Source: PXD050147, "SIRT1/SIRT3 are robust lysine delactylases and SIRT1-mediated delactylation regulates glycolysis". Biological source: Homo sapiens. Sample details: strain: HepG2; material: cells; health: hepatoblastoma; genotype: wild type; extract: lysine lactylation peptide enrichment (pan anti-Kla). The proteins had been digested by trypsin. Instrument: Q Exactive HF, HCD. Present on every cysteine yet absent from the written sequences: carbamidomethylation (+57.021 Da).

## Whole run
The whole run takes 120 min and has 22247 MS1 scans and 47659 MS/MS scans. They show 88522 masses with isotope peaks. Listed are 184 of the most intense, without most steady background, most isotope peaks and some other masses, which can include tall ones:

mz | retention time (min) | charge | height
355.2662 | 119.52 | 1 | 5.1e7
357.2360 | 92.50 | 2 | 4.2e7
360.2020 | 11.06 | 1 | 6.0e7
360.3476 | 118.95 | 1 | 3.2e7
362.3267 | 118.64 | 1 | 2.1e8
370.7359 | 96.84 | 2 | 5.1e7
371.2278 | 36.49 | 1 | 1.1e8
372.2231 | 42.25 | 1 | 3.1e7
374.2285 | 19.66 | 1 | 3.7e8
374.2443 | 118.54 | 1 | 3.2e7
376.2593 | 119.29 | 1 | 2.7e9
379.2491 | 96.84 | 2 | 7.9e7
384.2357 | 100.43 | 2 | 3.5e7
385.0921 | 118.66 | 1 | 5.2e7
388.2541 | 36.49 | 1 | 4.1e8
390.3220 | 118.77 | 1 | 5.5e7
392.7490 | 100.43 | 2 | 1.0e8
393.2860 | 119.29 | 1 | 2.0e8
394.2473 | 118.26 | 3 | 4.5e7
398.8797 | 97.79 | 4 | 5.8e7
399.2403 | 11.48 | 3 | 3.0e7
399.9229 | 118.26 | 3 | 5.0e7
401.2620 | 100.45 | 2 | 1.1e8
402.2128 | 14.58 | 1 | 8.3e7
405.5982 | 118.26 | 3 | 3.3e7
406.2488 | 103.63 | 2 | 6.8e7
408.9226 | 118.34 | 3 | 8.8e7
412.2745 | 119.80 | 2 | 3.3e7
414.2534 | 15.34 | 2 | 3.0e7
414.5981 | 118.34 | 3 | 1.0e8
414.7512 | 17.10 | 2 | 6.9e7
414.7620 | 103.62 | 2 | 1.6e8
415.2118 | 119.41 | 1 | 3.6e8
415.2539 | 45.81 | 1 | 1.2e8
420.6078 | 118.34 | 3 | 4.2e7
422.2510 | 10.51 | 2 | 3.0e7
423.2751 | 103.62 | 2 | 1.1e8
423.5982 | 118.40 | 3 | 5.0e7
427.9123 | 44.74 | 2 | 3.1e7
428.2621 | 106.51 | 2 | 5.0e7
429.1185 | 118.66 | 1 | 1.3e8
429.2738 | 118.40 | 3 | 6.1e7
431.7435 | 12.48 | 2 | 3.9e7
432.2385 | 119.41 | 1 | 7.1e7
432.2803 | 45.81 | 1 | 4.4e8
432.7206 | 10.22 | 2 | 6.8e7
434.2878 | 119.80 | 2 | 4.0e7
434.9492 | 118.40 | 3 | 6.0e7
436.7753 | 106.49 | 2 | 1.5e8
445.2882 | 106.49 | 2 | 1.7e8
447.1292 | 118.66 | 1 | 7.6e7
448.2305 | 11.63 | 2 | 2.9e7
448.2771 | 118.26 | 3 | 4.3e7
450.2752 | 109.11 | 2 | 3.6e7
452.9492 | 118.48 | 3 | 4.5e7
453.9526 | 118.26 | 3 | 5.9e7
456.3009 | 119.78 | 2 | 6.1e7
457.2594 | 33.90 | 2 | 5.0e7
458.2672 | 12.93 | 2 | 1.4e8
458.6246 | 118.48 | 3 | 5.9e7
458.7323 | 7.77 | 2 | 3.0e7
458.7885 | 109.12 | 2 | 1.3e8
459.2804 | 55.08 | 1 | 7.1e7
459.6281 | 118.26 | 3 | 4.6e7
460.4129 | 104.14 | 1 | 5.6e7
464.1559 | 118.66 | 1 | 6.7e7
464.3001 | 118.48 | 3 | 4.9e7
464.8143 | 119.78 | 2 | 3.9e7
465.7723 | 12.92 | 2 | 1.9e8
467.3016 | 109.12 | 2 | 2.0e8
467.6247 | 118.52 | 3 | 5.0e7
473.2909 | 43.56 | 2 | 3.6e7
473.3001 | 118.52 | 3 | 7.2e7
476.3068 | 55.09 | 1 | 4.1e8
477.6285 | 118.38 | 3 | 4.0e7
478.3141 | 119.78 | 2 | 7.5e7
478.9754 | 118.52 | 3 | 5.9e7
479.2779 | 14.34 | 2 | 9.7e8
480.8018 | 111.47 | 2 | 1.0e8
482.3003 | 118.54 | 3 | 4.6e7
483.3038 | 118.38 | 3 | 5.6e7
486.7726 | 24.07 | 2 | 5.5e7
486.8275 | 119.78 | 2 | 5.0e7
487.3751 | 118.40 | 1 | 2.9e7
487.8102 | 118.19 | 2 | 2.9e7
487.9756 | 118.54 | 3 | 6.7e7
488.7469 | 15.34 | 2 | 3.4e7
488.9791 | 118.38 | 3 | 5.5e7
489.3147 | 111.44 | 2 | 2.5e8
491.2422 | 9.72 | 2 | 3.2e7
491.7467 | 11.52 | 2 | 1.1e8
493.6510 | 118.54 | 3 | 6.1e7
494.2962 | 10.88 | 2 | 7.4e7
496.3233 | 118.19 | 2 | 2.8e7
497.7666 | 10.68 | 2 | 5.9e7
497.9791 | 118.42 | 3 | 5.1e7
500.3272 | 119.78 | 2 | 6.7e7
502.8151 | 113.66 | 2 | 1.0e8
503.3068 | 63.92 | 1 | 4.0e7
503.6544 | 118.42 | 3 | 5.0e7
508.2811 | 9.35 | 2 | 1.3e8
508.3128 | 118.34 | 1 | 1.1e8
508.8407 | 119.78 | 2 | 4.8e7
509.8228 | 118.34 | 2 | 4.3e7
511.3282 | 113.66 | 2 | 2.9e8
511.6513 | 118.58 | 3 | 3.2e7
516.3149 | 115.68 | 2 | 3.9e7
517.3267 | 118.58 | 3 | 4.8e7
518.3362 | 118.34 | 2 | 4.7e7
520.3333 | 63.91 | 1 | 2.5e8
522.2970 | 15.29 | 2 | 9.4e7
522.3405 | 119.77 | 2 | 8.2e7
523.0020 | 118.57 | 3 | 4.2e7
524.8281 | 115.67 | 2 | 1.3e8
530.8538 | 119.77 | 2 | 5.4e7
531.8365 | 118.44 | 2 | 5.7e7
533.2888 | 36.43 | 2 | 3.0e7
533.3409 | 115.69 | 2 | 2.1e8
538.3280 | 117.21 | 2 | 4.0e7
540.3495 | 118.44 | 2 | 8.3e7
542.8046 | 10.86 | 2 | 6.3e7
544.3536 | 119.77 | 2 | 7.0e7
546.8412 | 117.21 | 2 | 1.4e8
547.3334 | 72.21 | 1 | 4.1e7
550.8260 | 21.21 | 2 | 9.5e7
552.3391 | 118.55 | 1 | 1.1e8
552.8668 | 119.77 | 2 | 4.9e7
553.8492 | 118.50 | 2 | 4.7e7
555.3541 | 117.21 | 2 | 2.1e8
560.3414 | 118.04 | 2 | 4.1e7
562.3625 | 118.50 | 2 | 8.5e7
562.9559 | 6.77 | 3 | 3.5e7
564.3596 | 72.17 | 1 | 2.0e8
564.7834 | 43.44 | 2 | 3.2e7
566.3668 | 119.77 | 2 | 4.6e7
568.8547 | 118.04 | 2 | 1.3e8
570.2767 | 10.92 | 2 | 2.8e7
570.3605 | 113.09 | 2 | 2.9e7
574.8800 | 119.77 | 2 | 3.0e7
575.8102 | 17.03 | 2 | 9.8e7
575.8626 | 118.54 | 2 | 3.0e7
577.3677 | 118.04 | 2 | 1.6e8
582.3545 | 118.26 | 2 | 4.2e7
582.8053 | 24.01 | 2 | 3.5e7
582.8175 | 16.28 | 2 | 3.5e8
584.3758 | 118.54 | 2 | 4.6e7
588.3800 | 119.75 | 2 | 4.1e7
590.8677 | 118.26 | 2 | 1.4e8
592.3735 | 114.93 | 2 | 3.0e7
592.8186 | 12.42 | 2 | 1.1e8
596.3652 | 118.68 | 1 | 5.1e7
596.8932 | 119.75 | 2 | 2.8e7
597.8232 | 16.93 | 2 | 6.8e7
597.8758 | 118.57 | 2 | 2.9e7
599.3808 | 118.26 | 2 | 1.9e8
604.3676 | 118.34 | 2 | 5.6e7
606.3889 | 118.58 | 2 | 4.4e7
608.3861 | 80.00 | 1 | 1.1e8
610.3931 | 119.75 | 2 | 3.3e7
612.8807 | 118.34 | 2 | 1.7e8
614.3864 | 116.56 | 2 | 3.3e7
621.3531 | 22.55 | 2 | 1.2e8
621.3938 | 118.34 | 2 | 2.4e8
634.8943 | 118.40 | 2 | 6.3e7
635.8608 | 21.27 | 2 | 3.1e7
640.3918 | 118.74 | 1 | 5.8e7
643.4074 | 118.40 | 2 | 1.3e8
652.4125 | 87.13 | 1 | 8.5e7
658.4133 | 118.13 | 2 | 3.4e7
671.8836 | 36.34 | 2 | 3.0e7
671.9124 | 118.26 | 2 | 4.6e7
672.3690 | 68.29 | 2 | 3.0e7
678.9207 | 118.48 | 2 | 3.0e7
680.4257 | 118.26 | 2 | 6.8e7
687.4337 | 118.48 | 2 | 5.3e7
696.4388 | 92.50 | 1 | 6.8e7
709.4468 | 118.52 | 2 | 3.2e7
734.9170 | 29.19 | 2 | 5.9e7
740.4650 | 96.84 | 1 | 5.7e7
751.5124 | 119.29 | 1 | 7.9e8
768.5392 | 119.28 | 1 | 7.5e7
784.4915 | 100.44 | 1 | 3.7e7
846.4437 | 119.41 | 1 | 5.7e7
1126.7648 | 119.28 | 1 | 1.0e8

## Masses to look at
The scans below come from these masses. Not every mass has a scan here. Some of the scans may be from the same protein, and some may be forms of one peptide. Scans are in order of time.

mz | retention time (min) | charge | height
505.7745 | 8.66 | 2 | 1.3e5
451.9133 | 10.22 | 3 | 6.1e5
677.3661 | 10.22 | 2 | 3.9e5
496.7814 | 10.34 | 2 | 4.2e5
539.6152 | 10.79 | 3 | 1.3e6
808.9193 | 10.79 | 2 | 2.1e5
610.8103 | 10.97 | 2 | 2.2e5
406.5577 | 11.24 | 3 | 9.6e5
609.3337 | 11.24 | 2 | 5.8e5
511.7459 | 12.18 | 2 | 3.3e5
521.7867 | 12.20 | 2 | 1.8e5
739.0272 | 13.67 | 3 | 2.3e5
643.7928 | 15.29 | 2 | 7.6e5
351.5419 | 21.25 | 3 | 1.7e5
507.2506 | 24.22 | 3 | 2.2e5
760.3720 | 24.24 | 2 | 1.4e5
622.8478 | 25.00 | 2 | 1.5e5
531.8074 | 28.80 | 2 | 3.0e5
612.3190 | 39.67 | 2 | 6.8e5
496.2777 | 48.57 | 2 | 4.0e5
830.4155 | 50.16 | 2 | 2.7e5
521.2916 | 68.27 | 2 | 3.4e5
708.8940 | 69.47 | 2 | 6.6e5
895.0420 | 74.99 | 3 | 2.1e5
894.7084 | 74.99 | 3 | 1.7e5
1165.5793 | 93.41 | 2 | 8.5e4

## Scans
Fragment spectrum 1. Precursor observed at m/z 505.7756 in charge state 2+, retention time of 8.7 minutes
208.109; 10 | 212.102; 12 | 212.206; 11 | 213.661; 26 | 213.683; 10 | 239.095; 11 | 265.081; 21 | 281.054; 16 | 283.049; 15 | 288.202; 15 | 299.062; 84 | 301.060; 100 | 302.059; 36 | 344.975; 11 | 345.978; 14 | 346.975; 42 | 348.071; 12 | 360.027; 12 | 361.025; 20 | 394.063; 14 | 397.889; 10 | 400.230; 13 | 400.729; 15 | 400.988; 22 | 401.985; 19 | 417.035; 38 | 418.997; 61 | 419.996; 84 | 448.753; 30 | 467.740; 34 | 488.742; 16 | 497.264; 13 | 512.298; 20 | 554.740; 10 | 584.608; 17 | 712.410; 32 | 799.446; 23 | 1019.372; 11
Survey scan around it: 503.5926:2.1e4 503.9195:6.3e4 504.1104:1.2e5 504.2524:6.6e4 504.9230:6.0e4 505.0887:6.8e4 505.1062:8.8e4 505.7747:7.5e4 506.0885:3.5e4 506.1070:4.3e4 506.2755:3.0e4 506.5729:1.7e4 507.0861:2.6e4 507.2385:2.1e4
Putative peptide: NPSK(+72.02)SHLR (prob. 0.90)
Fragment annotation: 712.410 [y5], 448.753 [y7^2], 799.446 [y6], 512.298 [y4], 288.202 [y2], 400.230 [y6^2], 497.264 [p-17^2], 212.102 [b2]

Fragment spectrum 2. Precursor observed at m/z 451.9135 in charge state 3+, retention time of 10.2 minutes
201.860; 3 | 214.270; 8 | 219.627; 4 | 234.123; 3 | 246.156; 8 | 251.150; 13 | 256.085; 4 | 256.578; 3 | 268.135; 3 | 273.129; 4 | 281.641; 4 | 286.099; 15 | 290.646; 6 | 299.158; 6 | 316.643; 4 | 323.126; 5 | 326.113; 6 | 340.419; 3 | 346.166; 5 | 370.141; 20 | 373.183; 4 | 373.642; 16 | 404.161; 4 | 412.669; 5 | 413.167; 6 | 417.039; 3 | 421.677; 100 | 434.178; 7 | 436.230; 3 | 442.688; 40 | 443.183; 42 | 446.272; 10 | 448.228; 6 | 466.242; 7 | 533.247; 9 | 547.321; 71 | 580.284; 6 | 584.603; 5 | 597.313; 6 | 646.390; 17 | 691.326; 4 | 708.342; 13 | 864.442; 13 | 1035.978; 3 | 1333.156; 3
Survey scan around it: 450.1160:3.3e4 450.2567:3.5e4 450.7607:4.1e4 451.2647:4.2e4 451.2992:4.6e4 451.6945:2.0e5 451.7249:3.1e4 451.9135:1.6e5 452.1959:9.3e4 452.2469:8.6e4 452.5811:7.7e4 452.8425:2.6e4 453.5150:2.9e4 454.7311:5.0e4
Putative peptide: IHGGTNQVTK(+72.02)AR (prob. 0.90)
Fragment annotation: 547.321 [y4], 646.390 [y5], 251.150 [b2], 708.342 [b7], 446.272 [y3], 246.156 [y2], 466.242 [b5], 580.284 [b6], 290.646 [b6^2], 448.228 [b5-18], 281.641 [b6-18^2]

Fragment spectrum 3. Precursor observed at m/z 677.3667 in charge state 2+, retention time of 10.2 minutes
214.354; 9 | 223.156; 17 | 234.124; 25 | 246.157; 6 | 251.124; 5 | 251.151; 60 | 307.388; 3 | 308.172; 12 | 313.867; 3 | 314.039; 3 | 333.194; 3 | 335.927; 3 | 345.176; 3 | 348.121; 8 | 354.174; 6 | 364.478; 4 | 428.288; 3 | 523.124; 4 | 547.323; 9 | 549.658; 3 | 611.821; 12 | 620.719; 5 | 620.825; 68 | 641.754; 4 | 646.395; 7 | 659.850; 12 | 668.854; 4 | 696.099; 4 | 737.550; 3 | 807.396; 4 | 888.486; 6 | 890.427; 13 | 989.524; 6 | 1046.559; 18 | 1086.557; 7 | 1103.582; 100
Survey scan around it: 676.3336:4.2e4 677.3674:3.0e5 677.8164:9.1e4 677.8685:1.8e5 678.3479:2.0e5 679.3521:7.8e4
The same neutral mass as scan 2, in a different charge state and at about the same time. The peaks in common include scan 2's b2, y2, y4 and y5.
Putative peptide: IHGGTNQVTK(+72.02)AR (prob. 0.85)
Fragment annotation: 1103.582 [y10], 620.825 [y11^2], 251.151 [b2], 1046.559 [y9], 223.156 [a2], 611.821 [y11-18^2], 308.172 [b3], 547.323 [y4], 646.395 [y5], 1086.557 [y10-17], 888.486 [y7], 989.524 [y8], 246.157 [y2], 668.854 [p-17^2]

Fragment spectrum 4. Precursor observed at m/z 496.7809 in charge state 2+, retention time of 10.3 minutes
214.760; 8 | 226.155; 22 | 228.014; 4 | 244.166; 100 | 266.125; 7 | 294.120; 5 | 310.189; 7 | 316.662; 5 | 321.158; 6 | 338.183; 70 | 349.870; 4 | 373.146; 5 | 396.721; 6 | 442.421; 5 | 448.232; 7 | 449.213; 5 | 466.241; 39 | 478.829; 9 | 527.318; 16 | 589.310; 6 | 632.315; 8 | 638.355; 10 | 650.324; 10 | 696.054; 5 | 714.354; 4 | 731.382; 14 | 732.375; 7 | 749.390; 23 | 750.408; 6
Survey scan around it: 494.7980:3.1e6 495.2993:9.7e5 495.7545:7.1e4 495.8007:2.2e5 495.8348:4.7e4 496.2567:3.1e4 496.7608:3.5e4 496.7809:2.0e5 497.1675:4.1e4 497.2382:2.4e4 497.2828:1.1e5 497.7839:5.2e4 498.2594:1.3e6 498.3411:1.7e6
Putative peptide: K(+72.02)HQPSVPK (prob. 0.90)
Fragment annotation: 244.166 [y2], 338.183 [b2], 466.241 [b3], 749.390 [b6], 226.155 [y2-18], 527.318 [y5], 731.382 [b6-18], 638.355 [y6-17], 650.324 [b5], 632.315 [b5-18], 310.189 [a2], 732.375 [b6-17], 448.232 [b3-18], 266.125 [int. HQ], 396.721 [y7^2], 321.158 [b2-17], 449.213 [b3-17], 316.662 [b5-18^2]

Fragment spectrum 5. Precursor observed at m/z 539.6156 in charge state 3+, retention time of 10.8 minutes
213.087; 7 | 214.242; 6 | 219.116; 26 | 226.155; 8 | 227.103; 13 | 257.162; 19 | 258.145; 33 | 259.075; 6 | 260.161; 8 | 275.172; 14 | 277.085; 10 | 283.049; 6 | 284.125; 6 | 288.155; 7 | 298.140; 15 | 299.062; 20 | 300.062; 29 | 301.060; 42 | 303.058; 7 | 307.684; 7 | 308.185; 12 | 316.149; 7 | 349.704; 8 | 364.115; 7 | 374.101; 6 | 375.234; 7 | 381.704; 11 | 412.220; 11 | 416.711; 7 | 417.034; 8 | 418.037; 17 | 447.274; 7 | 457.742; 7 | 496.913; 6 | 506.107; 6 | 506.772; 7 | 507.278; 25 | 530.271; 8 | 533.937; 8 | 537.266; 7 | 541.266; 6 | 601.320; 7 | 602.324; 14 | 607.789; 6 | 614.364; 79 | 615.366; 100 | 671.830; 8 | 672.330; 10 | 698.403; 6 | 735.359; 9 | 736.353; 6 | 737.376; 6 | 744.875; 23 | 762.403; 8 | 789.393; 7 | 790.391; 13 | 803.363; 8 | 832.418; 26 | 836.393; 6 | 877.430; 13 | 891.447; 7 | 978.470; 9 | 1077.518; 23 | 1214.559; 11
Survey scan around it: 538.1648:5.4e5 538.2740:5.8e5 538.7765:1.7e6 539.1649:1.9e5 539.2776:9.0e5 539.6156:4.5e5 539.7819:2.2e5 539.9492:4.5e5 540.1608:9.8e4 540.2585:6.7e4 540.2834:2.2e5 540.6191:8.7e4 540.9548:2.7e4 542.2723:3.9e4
Putative peptide: KPEGKPDQK(+72.02)FDQK (prob. 0.90)
Fragment annotation: 258.145 [y2-17], 744.875 [y12^2], 1077.518 [y8], 257.162 [y2-18], 275.172 [y2], 412.220 [b4], 672.330 [b11^2+i], 735.359 [b7-17], 671.830 [b11^2], 533.937 [p-17^3], 226.155 [b2], 537.266 [y4], 737.376 [y5], 496.913 [y12^3], 736.353 [y12-17^2]

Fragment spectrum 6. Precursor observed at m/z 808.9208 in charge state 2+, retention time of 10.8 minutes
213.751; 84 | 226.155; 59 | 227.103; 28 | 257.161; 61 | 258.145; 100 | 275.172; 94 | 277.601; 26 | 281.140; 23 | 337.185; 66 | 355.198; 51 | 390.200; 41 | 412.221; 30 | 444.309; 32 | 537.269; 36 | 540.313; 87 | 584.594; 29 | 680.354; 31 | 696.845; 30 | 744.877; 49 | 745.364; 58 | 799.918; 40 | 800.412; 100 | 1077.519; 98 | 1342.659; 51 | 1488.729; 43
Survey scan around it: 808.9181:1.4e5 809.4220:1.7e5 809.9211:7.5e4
Same neutral mass as scan 5, in a different charge state and at about the same time. Recurring here: scan 5's b2, b4, y2, y4, y8 and y12^2.
Putative peptide: KPEGKPDQK(+72.02)FDQK (prob. 0.85)
Fragment annotation: 258.145 [y2-17], 800.412 [p-17^2], 1077.519 [y8], 275.172 [y2], 540.313 [b5], 337.185 [b3-18], 257.161 [y2-18], 226.155 [b2], 1342.659 [b11], 355.198 [b3], 744.877 [y12^2], 1488.729 [y12], 390.200 [y3], 799.918 [p-18^2], 537.269 [y4], 412.221 [b4], 227.103 [int. PE]

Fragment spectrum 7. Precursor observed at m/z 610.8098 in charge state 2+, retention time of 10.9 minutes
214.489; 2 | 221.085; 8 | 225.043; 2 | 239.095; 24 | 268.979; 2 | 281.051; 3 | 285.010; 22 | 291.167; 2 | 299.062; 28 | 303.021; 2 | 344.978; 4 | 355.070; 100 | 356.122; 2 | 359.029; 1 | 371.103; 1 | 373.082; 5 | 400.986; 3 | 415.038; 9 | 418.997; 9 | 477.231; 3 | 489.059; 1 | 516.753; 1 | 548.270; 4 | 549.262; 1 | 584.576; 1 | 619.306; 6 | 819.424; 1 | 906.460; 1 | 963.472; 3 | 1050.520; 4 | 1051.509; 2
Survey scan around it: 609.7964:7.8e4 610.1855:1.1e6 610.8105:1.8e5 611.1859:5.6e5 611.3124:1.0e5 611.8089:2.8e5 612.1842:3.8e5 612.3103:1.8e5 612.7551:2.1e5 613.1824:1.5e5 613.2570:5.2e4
Putative peptide: GISGSK(+72.02)AAGEGSK (prob. 0.40)
Fragment annotation: 619.306 [y7], 548.270 [y6], 1050.520 [y11], 477.231 [y5], 963.472 [y10], 291.167 [y3], 819.424 [y8], 516.753 [y11-18^2], 906.460 [y9]

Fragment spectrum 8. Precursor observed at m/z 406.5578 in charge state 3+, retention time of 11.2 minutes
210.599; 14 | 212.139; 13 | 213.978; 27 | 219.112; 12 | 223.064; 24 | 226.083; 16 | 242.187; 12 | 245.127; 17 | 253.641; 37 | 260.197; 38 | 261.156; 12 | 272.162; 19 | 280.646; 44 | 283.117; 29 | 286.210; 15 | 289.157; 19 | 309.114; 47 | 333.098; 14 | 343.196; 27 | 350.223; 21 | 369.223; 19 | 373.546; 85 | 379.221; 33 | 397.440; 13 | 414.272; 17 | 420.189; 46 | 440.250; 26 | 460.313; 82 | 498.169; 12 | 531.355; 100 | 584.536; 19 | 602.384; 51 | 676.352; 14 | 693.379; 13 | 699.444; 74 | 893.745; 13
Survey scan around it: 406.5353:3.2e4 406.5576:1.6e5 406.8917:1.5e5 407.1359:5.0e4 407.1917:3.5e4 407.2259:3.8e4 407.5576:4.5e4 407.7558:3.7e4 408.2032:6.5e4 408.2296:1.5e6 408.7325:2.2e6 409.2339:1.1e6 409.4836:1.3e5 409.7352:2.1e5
Putative peptide: ENM(+15.99)KPAAK(+72.02)LK (prob. 0.90)
Fragment annotation: 531.355 [y4], 460.313 [y3], 699.444 [y6], 602.384 [y5], 260.197 [y2], 343.196 [int. AAK(+72.02)], 440.250 [int. PAAK(+72.02)], 350.223 [y6^2], 414.272 [y7^2], 226.083 [b2-18], 242.187 [y2-18]

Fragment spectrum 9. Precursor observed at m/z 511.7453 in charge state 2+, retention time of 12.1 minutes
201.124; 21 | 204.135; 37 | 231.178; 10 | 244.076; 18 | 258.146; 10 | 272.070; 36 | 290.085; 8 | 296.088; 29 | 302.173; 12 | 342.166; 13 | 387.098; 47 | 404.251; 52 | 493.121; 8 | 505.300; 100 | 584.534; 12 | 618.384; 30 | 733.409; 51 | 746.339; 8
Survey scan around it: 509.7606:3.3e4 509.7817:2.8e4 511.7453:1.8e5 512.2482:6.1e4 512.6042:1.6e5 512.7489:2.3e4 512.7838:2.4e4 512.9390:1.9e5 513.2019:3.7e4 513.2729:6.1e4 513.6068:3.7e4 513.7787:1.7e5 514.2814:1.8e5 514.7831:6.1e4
Putative peptide: ECDITK(+72.02)GK (prob. 0.90)
Fragment annotation: 505.300 [y4], 404.251 [y3], 733.409 [y6], 387.098 [b3-18], 204.135 [y2], 272.070 [b2-18], 618.384 [y5], 302.173 [int. TK(+72.02)], 258.146 [int. K(+72.02)G], 290.085 [b2]

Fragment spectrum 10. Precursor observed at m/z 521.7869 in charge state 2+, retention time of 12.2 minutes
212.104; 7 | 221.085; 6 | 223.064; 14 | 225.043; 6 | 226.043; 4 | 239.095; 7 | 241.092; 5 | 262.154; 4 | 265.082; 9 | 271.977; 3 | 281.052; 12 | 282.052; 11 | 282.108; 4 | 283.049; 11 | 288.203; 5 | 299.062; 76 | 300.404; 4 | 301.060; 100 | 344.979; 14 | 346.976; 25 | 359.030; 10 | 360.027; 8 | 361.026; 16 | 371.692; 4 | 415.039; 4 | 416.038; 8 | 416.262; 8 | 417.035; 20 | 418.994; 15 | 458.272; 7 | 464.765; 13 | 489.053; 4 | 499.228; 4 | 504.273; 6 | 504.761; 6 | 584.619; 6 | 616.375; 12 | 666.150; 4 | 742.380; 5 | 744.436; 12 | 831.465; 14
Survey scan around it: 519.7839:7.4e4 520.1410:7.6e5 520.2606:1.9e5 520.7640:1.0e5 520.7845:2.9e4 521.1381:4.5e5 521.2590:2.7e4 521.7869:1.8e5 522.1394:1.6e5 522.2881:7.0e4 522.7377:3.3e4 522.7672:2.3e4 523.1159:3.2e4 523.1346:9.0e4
Putative peptide: NPSQK(+72.02)QLR (prob. 0.40)
Fragment annotation: 831.465 [y6], 464.765 [y7^2], 744.436 [y5], 616.375 [y4], 416.262 [y3], 212.104 [b2], 288.203 [y2], 282.108 [b3-17]

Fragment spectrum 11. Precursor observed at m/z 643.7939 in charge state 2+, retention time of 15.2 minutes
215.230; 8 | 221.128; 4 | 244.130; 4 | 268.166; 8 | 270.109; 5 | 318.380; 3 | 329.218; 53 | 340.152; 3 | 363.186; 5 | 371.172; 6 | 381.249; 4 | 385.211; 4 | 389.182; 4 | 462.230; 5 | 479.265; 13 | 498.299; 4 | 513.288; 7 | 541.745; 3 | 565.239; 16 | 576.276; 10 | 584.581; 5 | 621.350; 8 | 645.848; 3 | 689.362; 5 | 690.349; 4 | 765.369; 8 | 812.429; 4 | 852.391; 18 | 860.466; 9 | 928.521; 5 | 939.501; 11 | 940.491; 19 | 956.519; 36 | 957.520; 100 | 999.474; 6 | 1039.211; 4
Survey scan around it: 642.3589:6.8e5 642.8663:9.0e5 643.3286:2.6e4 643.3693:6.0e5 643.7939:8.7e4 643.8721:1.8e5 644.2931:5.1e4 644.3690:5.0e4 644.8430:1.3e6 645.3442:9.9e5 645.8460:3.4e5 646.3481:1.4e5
Putative peptide: EGTFSK(+72.02)SDSEK (prob. 0.40)
Fragment annotation: 852.391 [y7], 565.239 [y5], 765.369 [y6], 999.474 [y8], 363.186 [y3], 270.109 [b3-18], 541.745 [y9-18^2]

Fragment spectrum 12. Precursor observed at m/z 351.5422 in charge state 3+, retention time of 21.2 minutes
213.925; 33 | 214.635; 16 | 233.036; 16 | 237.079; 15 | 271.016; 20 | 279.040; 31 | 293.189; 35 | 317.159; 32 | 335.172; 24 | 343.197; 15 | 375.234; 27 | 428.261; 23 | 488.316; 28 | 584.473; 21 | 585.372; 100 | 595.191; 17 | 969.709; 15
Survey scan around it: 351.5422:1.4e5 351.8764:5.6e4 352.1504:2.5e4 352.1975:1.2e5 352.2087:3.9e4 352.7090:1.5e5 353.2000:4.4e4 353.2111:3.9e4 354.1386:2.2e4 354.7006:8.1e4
Putative peptide: LEAPGPLK(+72.02)R (prob. 0.40)
Fragment annotation: 585.372 [y4], 293.189 [y4^2], 488.316 [y3], 375.234 [y2]

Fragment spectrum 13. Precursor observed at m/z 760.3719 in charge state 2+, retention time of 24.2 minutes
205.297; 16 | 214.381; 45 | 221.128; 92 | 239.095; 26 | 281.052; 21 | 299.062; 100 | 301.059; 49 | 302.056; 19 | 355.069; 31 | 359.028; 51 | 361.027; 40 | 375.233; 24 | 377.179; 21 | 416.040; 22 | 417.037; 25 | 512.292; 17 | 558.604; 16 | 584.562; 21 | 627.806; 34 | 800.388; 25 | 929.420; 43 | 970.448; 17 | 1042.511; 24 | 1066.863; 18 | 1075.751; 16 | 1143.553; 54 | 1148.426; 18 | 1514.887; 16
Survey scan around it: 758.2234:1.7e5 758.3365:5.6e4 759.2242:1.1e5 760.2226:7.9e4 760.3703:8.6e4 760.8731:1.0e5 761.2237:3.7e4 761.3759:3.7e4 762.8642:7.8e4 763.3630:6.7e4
Putative peptide: TFQTLECQHK(+72.02)R (prob. 0.90)
Fragment annotation: 221.128 [a2], 1143.553 [y8], 929.420 [y6], 627.806 [y9-17^2], 800.388 [y5], 1042.511 [y7], 375.233 [y2], 377.179 [b3], 512.292 [y3]

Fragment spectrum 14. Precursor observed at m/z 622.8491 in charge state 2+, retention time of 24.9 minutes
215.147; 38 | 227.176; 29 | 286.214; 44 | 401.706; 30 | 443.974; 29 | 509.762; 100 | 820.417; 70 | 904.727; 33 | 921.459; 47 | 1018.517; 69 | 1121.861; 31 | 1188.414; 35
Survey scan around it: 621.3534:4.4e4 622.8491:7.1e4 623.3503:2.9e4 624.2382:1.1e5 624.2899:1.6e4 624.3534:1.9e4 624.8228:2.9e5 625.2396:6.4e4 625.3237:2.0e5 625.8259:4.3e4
Putative peptide: ILPTSETK(+72.02)QR (prob. 0.35)
Fragment annotation: 509.762 [y8^2], 820.417 [y6], 1018.517 [y8], 921.459 [y7], 401.706 [y6-18^2], 227.176 [b2]

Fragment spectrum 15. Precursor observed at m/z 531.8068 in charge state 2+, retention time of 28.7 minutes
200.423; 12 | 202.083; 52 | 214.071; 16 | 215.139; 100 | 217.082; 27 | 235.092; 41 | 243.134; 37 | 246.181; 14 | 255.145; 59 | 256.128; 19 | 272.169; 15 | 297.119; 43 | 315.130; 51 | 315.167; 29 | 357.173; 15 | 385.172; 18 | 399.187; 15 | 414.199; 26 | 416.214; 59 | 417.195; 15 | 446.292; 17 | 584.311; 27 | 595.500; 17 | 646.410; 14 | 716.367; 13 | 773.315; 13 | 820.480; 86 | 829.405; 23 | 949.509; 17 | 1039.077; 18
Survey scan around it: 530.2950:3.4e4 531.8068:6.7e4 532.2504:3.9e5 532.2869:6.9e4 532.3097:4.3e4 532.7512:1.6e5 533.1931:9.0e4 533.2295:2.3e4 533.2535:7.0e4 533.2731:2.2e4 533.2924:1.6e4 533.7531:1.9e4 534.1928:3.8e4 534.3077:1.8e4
Putative peptide: LESSSLK(+72.02)VK (prob. 0.90)
Fragment annotation: 215.139 [a2], 820.480 [y7], 243.134 [b2], 446.292 [y3], 949.509 [y8], 417.195 [b4], 399.187 [b4-18], 246.181 [y2], 646.410 [y5]

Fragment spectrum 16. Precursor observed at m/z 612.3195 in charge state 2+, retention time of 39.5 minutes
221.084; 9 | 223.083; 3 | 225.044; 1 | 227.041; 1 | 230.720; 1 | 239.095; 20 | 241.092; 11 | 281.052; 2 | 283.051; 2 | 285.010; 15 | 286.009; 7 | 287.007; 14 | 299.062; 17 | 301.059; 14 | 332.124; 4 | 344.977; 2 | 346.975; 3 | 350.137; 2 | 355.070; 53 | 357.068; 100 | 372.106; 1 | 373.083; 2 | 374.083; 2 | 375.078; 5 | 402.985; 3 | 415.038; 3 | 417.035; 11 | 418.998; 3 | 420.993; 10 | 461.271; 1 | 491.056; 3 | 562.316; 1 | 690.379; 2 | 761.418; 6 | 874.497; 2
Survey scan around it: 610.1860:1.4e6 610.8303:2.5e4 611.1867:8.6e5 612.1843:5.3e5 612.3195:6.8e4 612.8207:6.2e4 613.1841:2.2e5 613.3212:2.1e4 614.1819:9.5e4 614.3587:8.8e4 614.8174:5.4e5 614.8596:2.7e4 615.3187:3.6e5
Putative peptide: DSFLAQTK(+72.02)NK (prob. 0.30) / DSFLAQTKNK(+72.02) (prob. 0.05)
The fragments leave the site open.
Fragment annotation under the best match: 761.418 [y6], 332.124 [b3-18], 350.137 [b3], 874.497 [y7], 690.379 [y5], 461.271 [y3], 562.316 [y4]

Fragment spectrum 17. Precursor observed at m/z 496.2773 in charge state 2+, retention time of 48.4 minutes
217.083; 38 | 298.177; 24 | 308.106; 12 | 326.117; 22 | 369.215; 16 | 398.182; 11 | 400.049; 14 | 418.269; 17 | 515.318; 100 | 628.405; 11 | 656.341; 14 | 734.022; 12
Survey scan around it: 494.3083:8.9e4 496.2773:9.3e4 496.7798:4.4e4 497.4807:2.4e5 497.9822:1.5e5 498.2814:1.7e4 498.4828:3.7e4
Putative peptide: TDFLPK(+72.02)AK (prob. 0.85)
Fragment annotation: 515.318 [y4], 217.083 [b2], 298.177 [int. PK(+72.02)], 418.269 [y3], 369.215 [int. PK(+72.02)A], 628.405 [y5]

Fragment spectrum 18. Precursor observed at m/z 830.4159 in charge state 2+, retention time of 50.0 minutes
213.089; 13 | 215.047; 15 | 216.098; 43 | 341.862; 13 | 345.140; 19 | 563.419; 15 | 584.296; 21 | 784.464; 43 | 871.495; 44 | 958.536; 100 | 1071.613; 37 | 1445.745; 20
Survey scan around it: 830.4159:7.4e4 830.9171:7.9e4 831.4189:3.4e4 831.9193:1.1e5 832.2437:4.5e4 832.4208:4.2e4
Putative peptide: SQEDEISSPVNK(+72.02)VR (prob. 0.35)
Fragment annotation: 958.536 [y8], 871.495 [y7], 216.098 [b2], 784.464 [y6], 1071.613 [y9], 345.140 [b3]

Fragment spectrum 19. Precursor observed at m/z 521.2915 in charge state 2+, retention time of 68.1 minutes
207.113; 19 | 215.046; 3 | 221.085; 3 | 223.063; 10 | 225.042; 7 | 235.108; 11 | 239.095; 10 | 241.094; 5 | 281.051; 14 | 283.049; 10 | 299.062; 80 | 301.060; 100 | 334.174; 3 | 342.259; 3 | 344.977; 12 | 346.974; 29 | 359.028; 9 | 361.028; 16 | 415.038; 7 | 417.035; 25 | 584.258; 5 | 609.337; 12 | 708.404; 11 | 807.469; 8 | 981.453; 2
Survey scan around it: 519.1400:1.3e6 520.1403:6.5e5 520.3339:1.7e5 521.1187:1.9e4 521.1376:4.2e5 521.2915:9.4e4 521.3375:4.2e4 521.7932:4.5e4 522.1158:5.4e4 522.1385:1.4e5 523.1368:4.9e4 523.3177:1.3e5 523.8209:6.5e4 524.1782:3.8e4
Putative peptide: SFVVSK(+72.02)FR (prob. 0.35)
Fragment annotation: 207.113 [a2], 609.337 [y4], 708.404 [y5], 235.108 [b2], 807.469 [y6], 334.174 [b3]

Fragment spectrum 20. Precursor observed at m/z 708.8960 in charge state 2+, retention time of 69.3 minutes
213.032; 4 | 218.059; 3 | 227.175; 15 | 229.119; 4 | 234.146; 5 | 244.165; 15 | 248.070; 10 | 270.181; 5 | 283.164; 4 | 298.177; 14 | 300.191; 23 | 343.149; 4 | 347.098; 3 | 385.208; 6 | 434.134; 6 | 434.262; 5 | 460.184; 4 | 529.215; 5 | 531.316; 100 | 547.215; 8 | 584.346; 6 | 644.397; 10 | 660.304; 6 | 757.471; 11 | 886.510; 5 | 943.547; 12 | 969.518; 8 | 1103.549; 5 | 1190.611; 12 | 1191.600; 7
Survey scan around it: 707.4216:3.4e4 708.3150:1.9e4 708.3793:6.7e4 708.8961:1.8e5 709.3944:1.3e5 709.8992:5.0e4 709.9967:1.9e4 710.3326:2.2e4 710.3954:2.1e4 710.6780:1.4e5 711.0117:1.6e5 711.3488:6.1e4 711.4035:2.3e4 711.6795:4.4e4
Putative peptide: ILSCGELIPK(+72.02)SK (prob. 0.90)
Fragment annotation: 531.316 [y4], 227.175 [b2], 298.177 [int. PK(+72.02)], 1190.611 [y10], 943.547 [y8], 757.471 [y6], 248.070 [int. SC], 644.397 [y5], 434.134 [int. SCGE], 660.304 [b6], 385.208 [int. PK(+72.02)S], 234.146 [y2], 434.262 [y3], 270.181 [int. PK(+72.02)-28], 460.184 [int. CGEL], 218.059 [int. CG]

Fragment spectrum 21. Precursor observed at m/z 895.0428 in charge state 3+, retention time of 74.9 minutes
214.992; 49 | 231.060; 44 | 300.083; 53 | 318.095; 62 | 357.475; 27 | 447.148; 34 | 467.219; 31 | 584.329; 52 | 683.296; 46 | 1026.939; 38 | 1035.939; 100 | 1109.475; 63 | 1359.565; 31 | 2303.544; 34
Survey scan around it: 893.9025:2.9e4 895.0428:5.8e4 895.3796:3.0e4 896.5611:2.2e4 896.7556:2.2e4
Putative peptide: DDSFFGETSHNYHK(+72.02)FDSEYER as its M+1 isotope (prob. 0.40)
Fragment annotation: 1035.939 [y16^2], 1109.475 [y17^2], 318.095 [b3], 300.083 [b3-18], 683.296 [y5], 231.060 [b2], 1026.939 [y16-18^2], 447.148 [b4-18], 467.219 [y3]

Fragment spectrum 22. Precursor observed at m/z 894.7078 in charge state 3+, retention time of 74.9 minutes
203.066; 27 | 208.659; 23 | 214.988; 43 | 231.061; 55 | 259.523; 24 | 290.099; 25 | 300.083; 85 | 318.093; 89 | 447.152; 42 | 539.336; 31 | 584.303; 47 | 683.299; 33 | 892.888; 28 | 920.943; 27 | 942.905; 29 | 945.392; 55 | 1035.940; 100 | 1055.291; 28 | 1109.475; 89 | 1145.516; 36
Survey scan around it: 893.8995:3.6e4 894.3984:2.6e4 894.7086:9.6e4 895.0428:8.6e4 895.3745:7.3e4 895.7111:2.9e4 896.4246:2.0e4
Putative peptide: DDSFFGETSHNYHK(+72.02)FDSEYER (prob. 0.40)
Fragment annotation: 1035.940 [y16^2], 318.093 [b3], 1109.475 [y17^2], 300.083 [b3-18], 945.392 [y7], 231.061 [b2], 447.152 [b4-18], 1145.516 [y8], 683.299 [y5], 203.066 [a2], 290.099 [a3]

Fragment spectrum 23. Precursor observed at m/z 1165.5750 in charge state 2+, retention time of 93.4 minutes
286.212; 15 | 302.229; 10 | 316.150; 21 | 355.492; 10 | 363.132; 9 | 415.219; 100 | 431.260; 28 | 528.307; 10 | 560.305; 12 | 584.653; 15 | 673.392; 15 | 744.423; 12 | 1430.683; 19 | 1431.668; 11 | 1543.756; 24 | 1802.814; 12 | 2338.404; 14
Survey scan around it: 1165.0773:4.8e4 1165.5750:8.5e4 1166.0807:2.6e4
Putative peptide: VDK(+72.02)IEELDQENEAALENGIK as its M+1 isotope (prob. 0.40)
Fragment annotation: 415.219 [b3], 431.260 [y4], 1543.756 [y14], 316.150 [int. DK(+72.02)], 1430.683 [y13], 673.392 [y6], 560.305 [y5], 744.423 [y7], 528.307 [b4]

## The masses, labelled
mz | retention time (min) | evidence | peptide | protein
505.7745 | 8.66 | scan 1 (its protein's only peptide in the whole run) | NPSK(+72.02)SHLR | LARP4B (rests on one peptide)
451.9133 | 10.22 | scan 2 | IHGGTNQVTK(+72.02)AR | TRERF1
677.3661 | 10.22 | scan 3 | IHGGTNQVTK(+72.02)AR | TRERF1
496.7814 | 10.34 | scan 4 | K(+72.02)HQPSVPK | TRERF1
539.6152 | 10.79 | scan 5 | KPEGKPDQK(+72.02)FDQK | MATR3
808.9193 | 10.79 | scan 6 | KPEGKPDQK(+72.02)FDQK | MATR3
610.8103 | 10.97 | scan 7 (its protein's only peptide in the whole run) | GISGSK(+72.02)AAGEGSK (only a guess) | BMS1, if the peptide is right (rests on one peptide)
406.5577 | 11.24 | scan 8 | ENM(+15.99)KPAAK(+72.02)LK | RIF1
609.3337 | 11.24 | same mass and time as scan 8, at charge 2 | ENM(+15.99)KPAAK(+72.02)LK | RIF1
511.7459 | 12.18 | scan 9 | ECDITK(+72.02)GK | PPIG
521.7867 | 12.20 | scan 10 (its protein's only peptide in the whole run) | NPSQK(+72.02)QLR (only a guess) | TRIM38, if the peptide is right (rests on one peptide)
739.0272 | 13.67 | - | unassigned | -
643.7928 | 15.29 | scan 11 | EGTFSK(+72.02)SDSEK (only a guess) | RIF1, if the peptide is right
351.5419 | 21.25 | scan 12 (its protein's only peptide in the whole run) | LEAPGPLK(+72.02)R (only a guess) | SBK1, if the peptide is right (rests on one peptide)
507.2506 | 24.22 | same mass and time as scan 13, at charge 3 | TFQTLECQHK(+72.02)R | RIF1
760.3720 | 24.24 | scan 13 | TFQTLECQHK(+72.02)R | RIF1
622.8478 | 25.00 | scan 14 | ILPTSETK(+72.02)QR (only a guess) | SON, if the peptide is right
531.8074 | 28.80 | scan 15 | LESSSLK(+72.02)VK | RIF1
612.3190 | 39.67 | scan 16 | DSFLAQTK(+72.02)NK (only a guess) | RIF1, if the peptide is right
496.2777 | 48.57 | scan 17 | TDFLPK(+72.02)AK | RIF1
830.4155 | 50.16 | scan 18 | SQEDEISSPVNK(+72.02)VR (only a guess) | RIF1, if the peptide is right
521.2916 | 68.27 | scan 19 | SFVVSK(+72.02)FR (only a guess) | SON, if the peptide is right
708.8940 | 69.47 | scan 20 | ILSCGELIPK(+72.02)SK | PPIG
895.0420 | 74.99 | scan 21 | DDSFFGETSHNYHK(+72.02)FDSEYER as its M+1 isotope (only a guess) | MATR3, if the peptide is right
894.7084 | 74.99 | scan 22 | DDSFFGETSHNYHK(+72.02)FDSEYER (only a guess) | MATR3, if the peptide is right
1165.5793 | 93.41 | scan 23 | VDK(+72.02)IEELDQENEAALENGIK as its M+1 isotope (only a guess) | MATR3, if the peptide is right

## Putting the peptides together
- Scans 2, 3 and 4: 2 peptides of Transcriptional-regulating factor 1 (TRERF1, Q96PN7). These scans cover residues 633-640 and 1036-1047 of its 1200 residues.
- Scans 8, 13, 15 and 17: 4 peptides of Telomere-associated protein RIF1 (RIF1, Q5UIP0). These scans cover residues 1018-1036, 1259-1266 and 1712-1722 of its 2472 residues. Scans 11, 16 and 18 may belong here too.
- Scans 9 and 20: 2 peptides of Peptidyl-prolyl cis-trans isomerase G (PPIG, Q13427). These scans cover residues 171-182 and 548-555 of its 754 residues.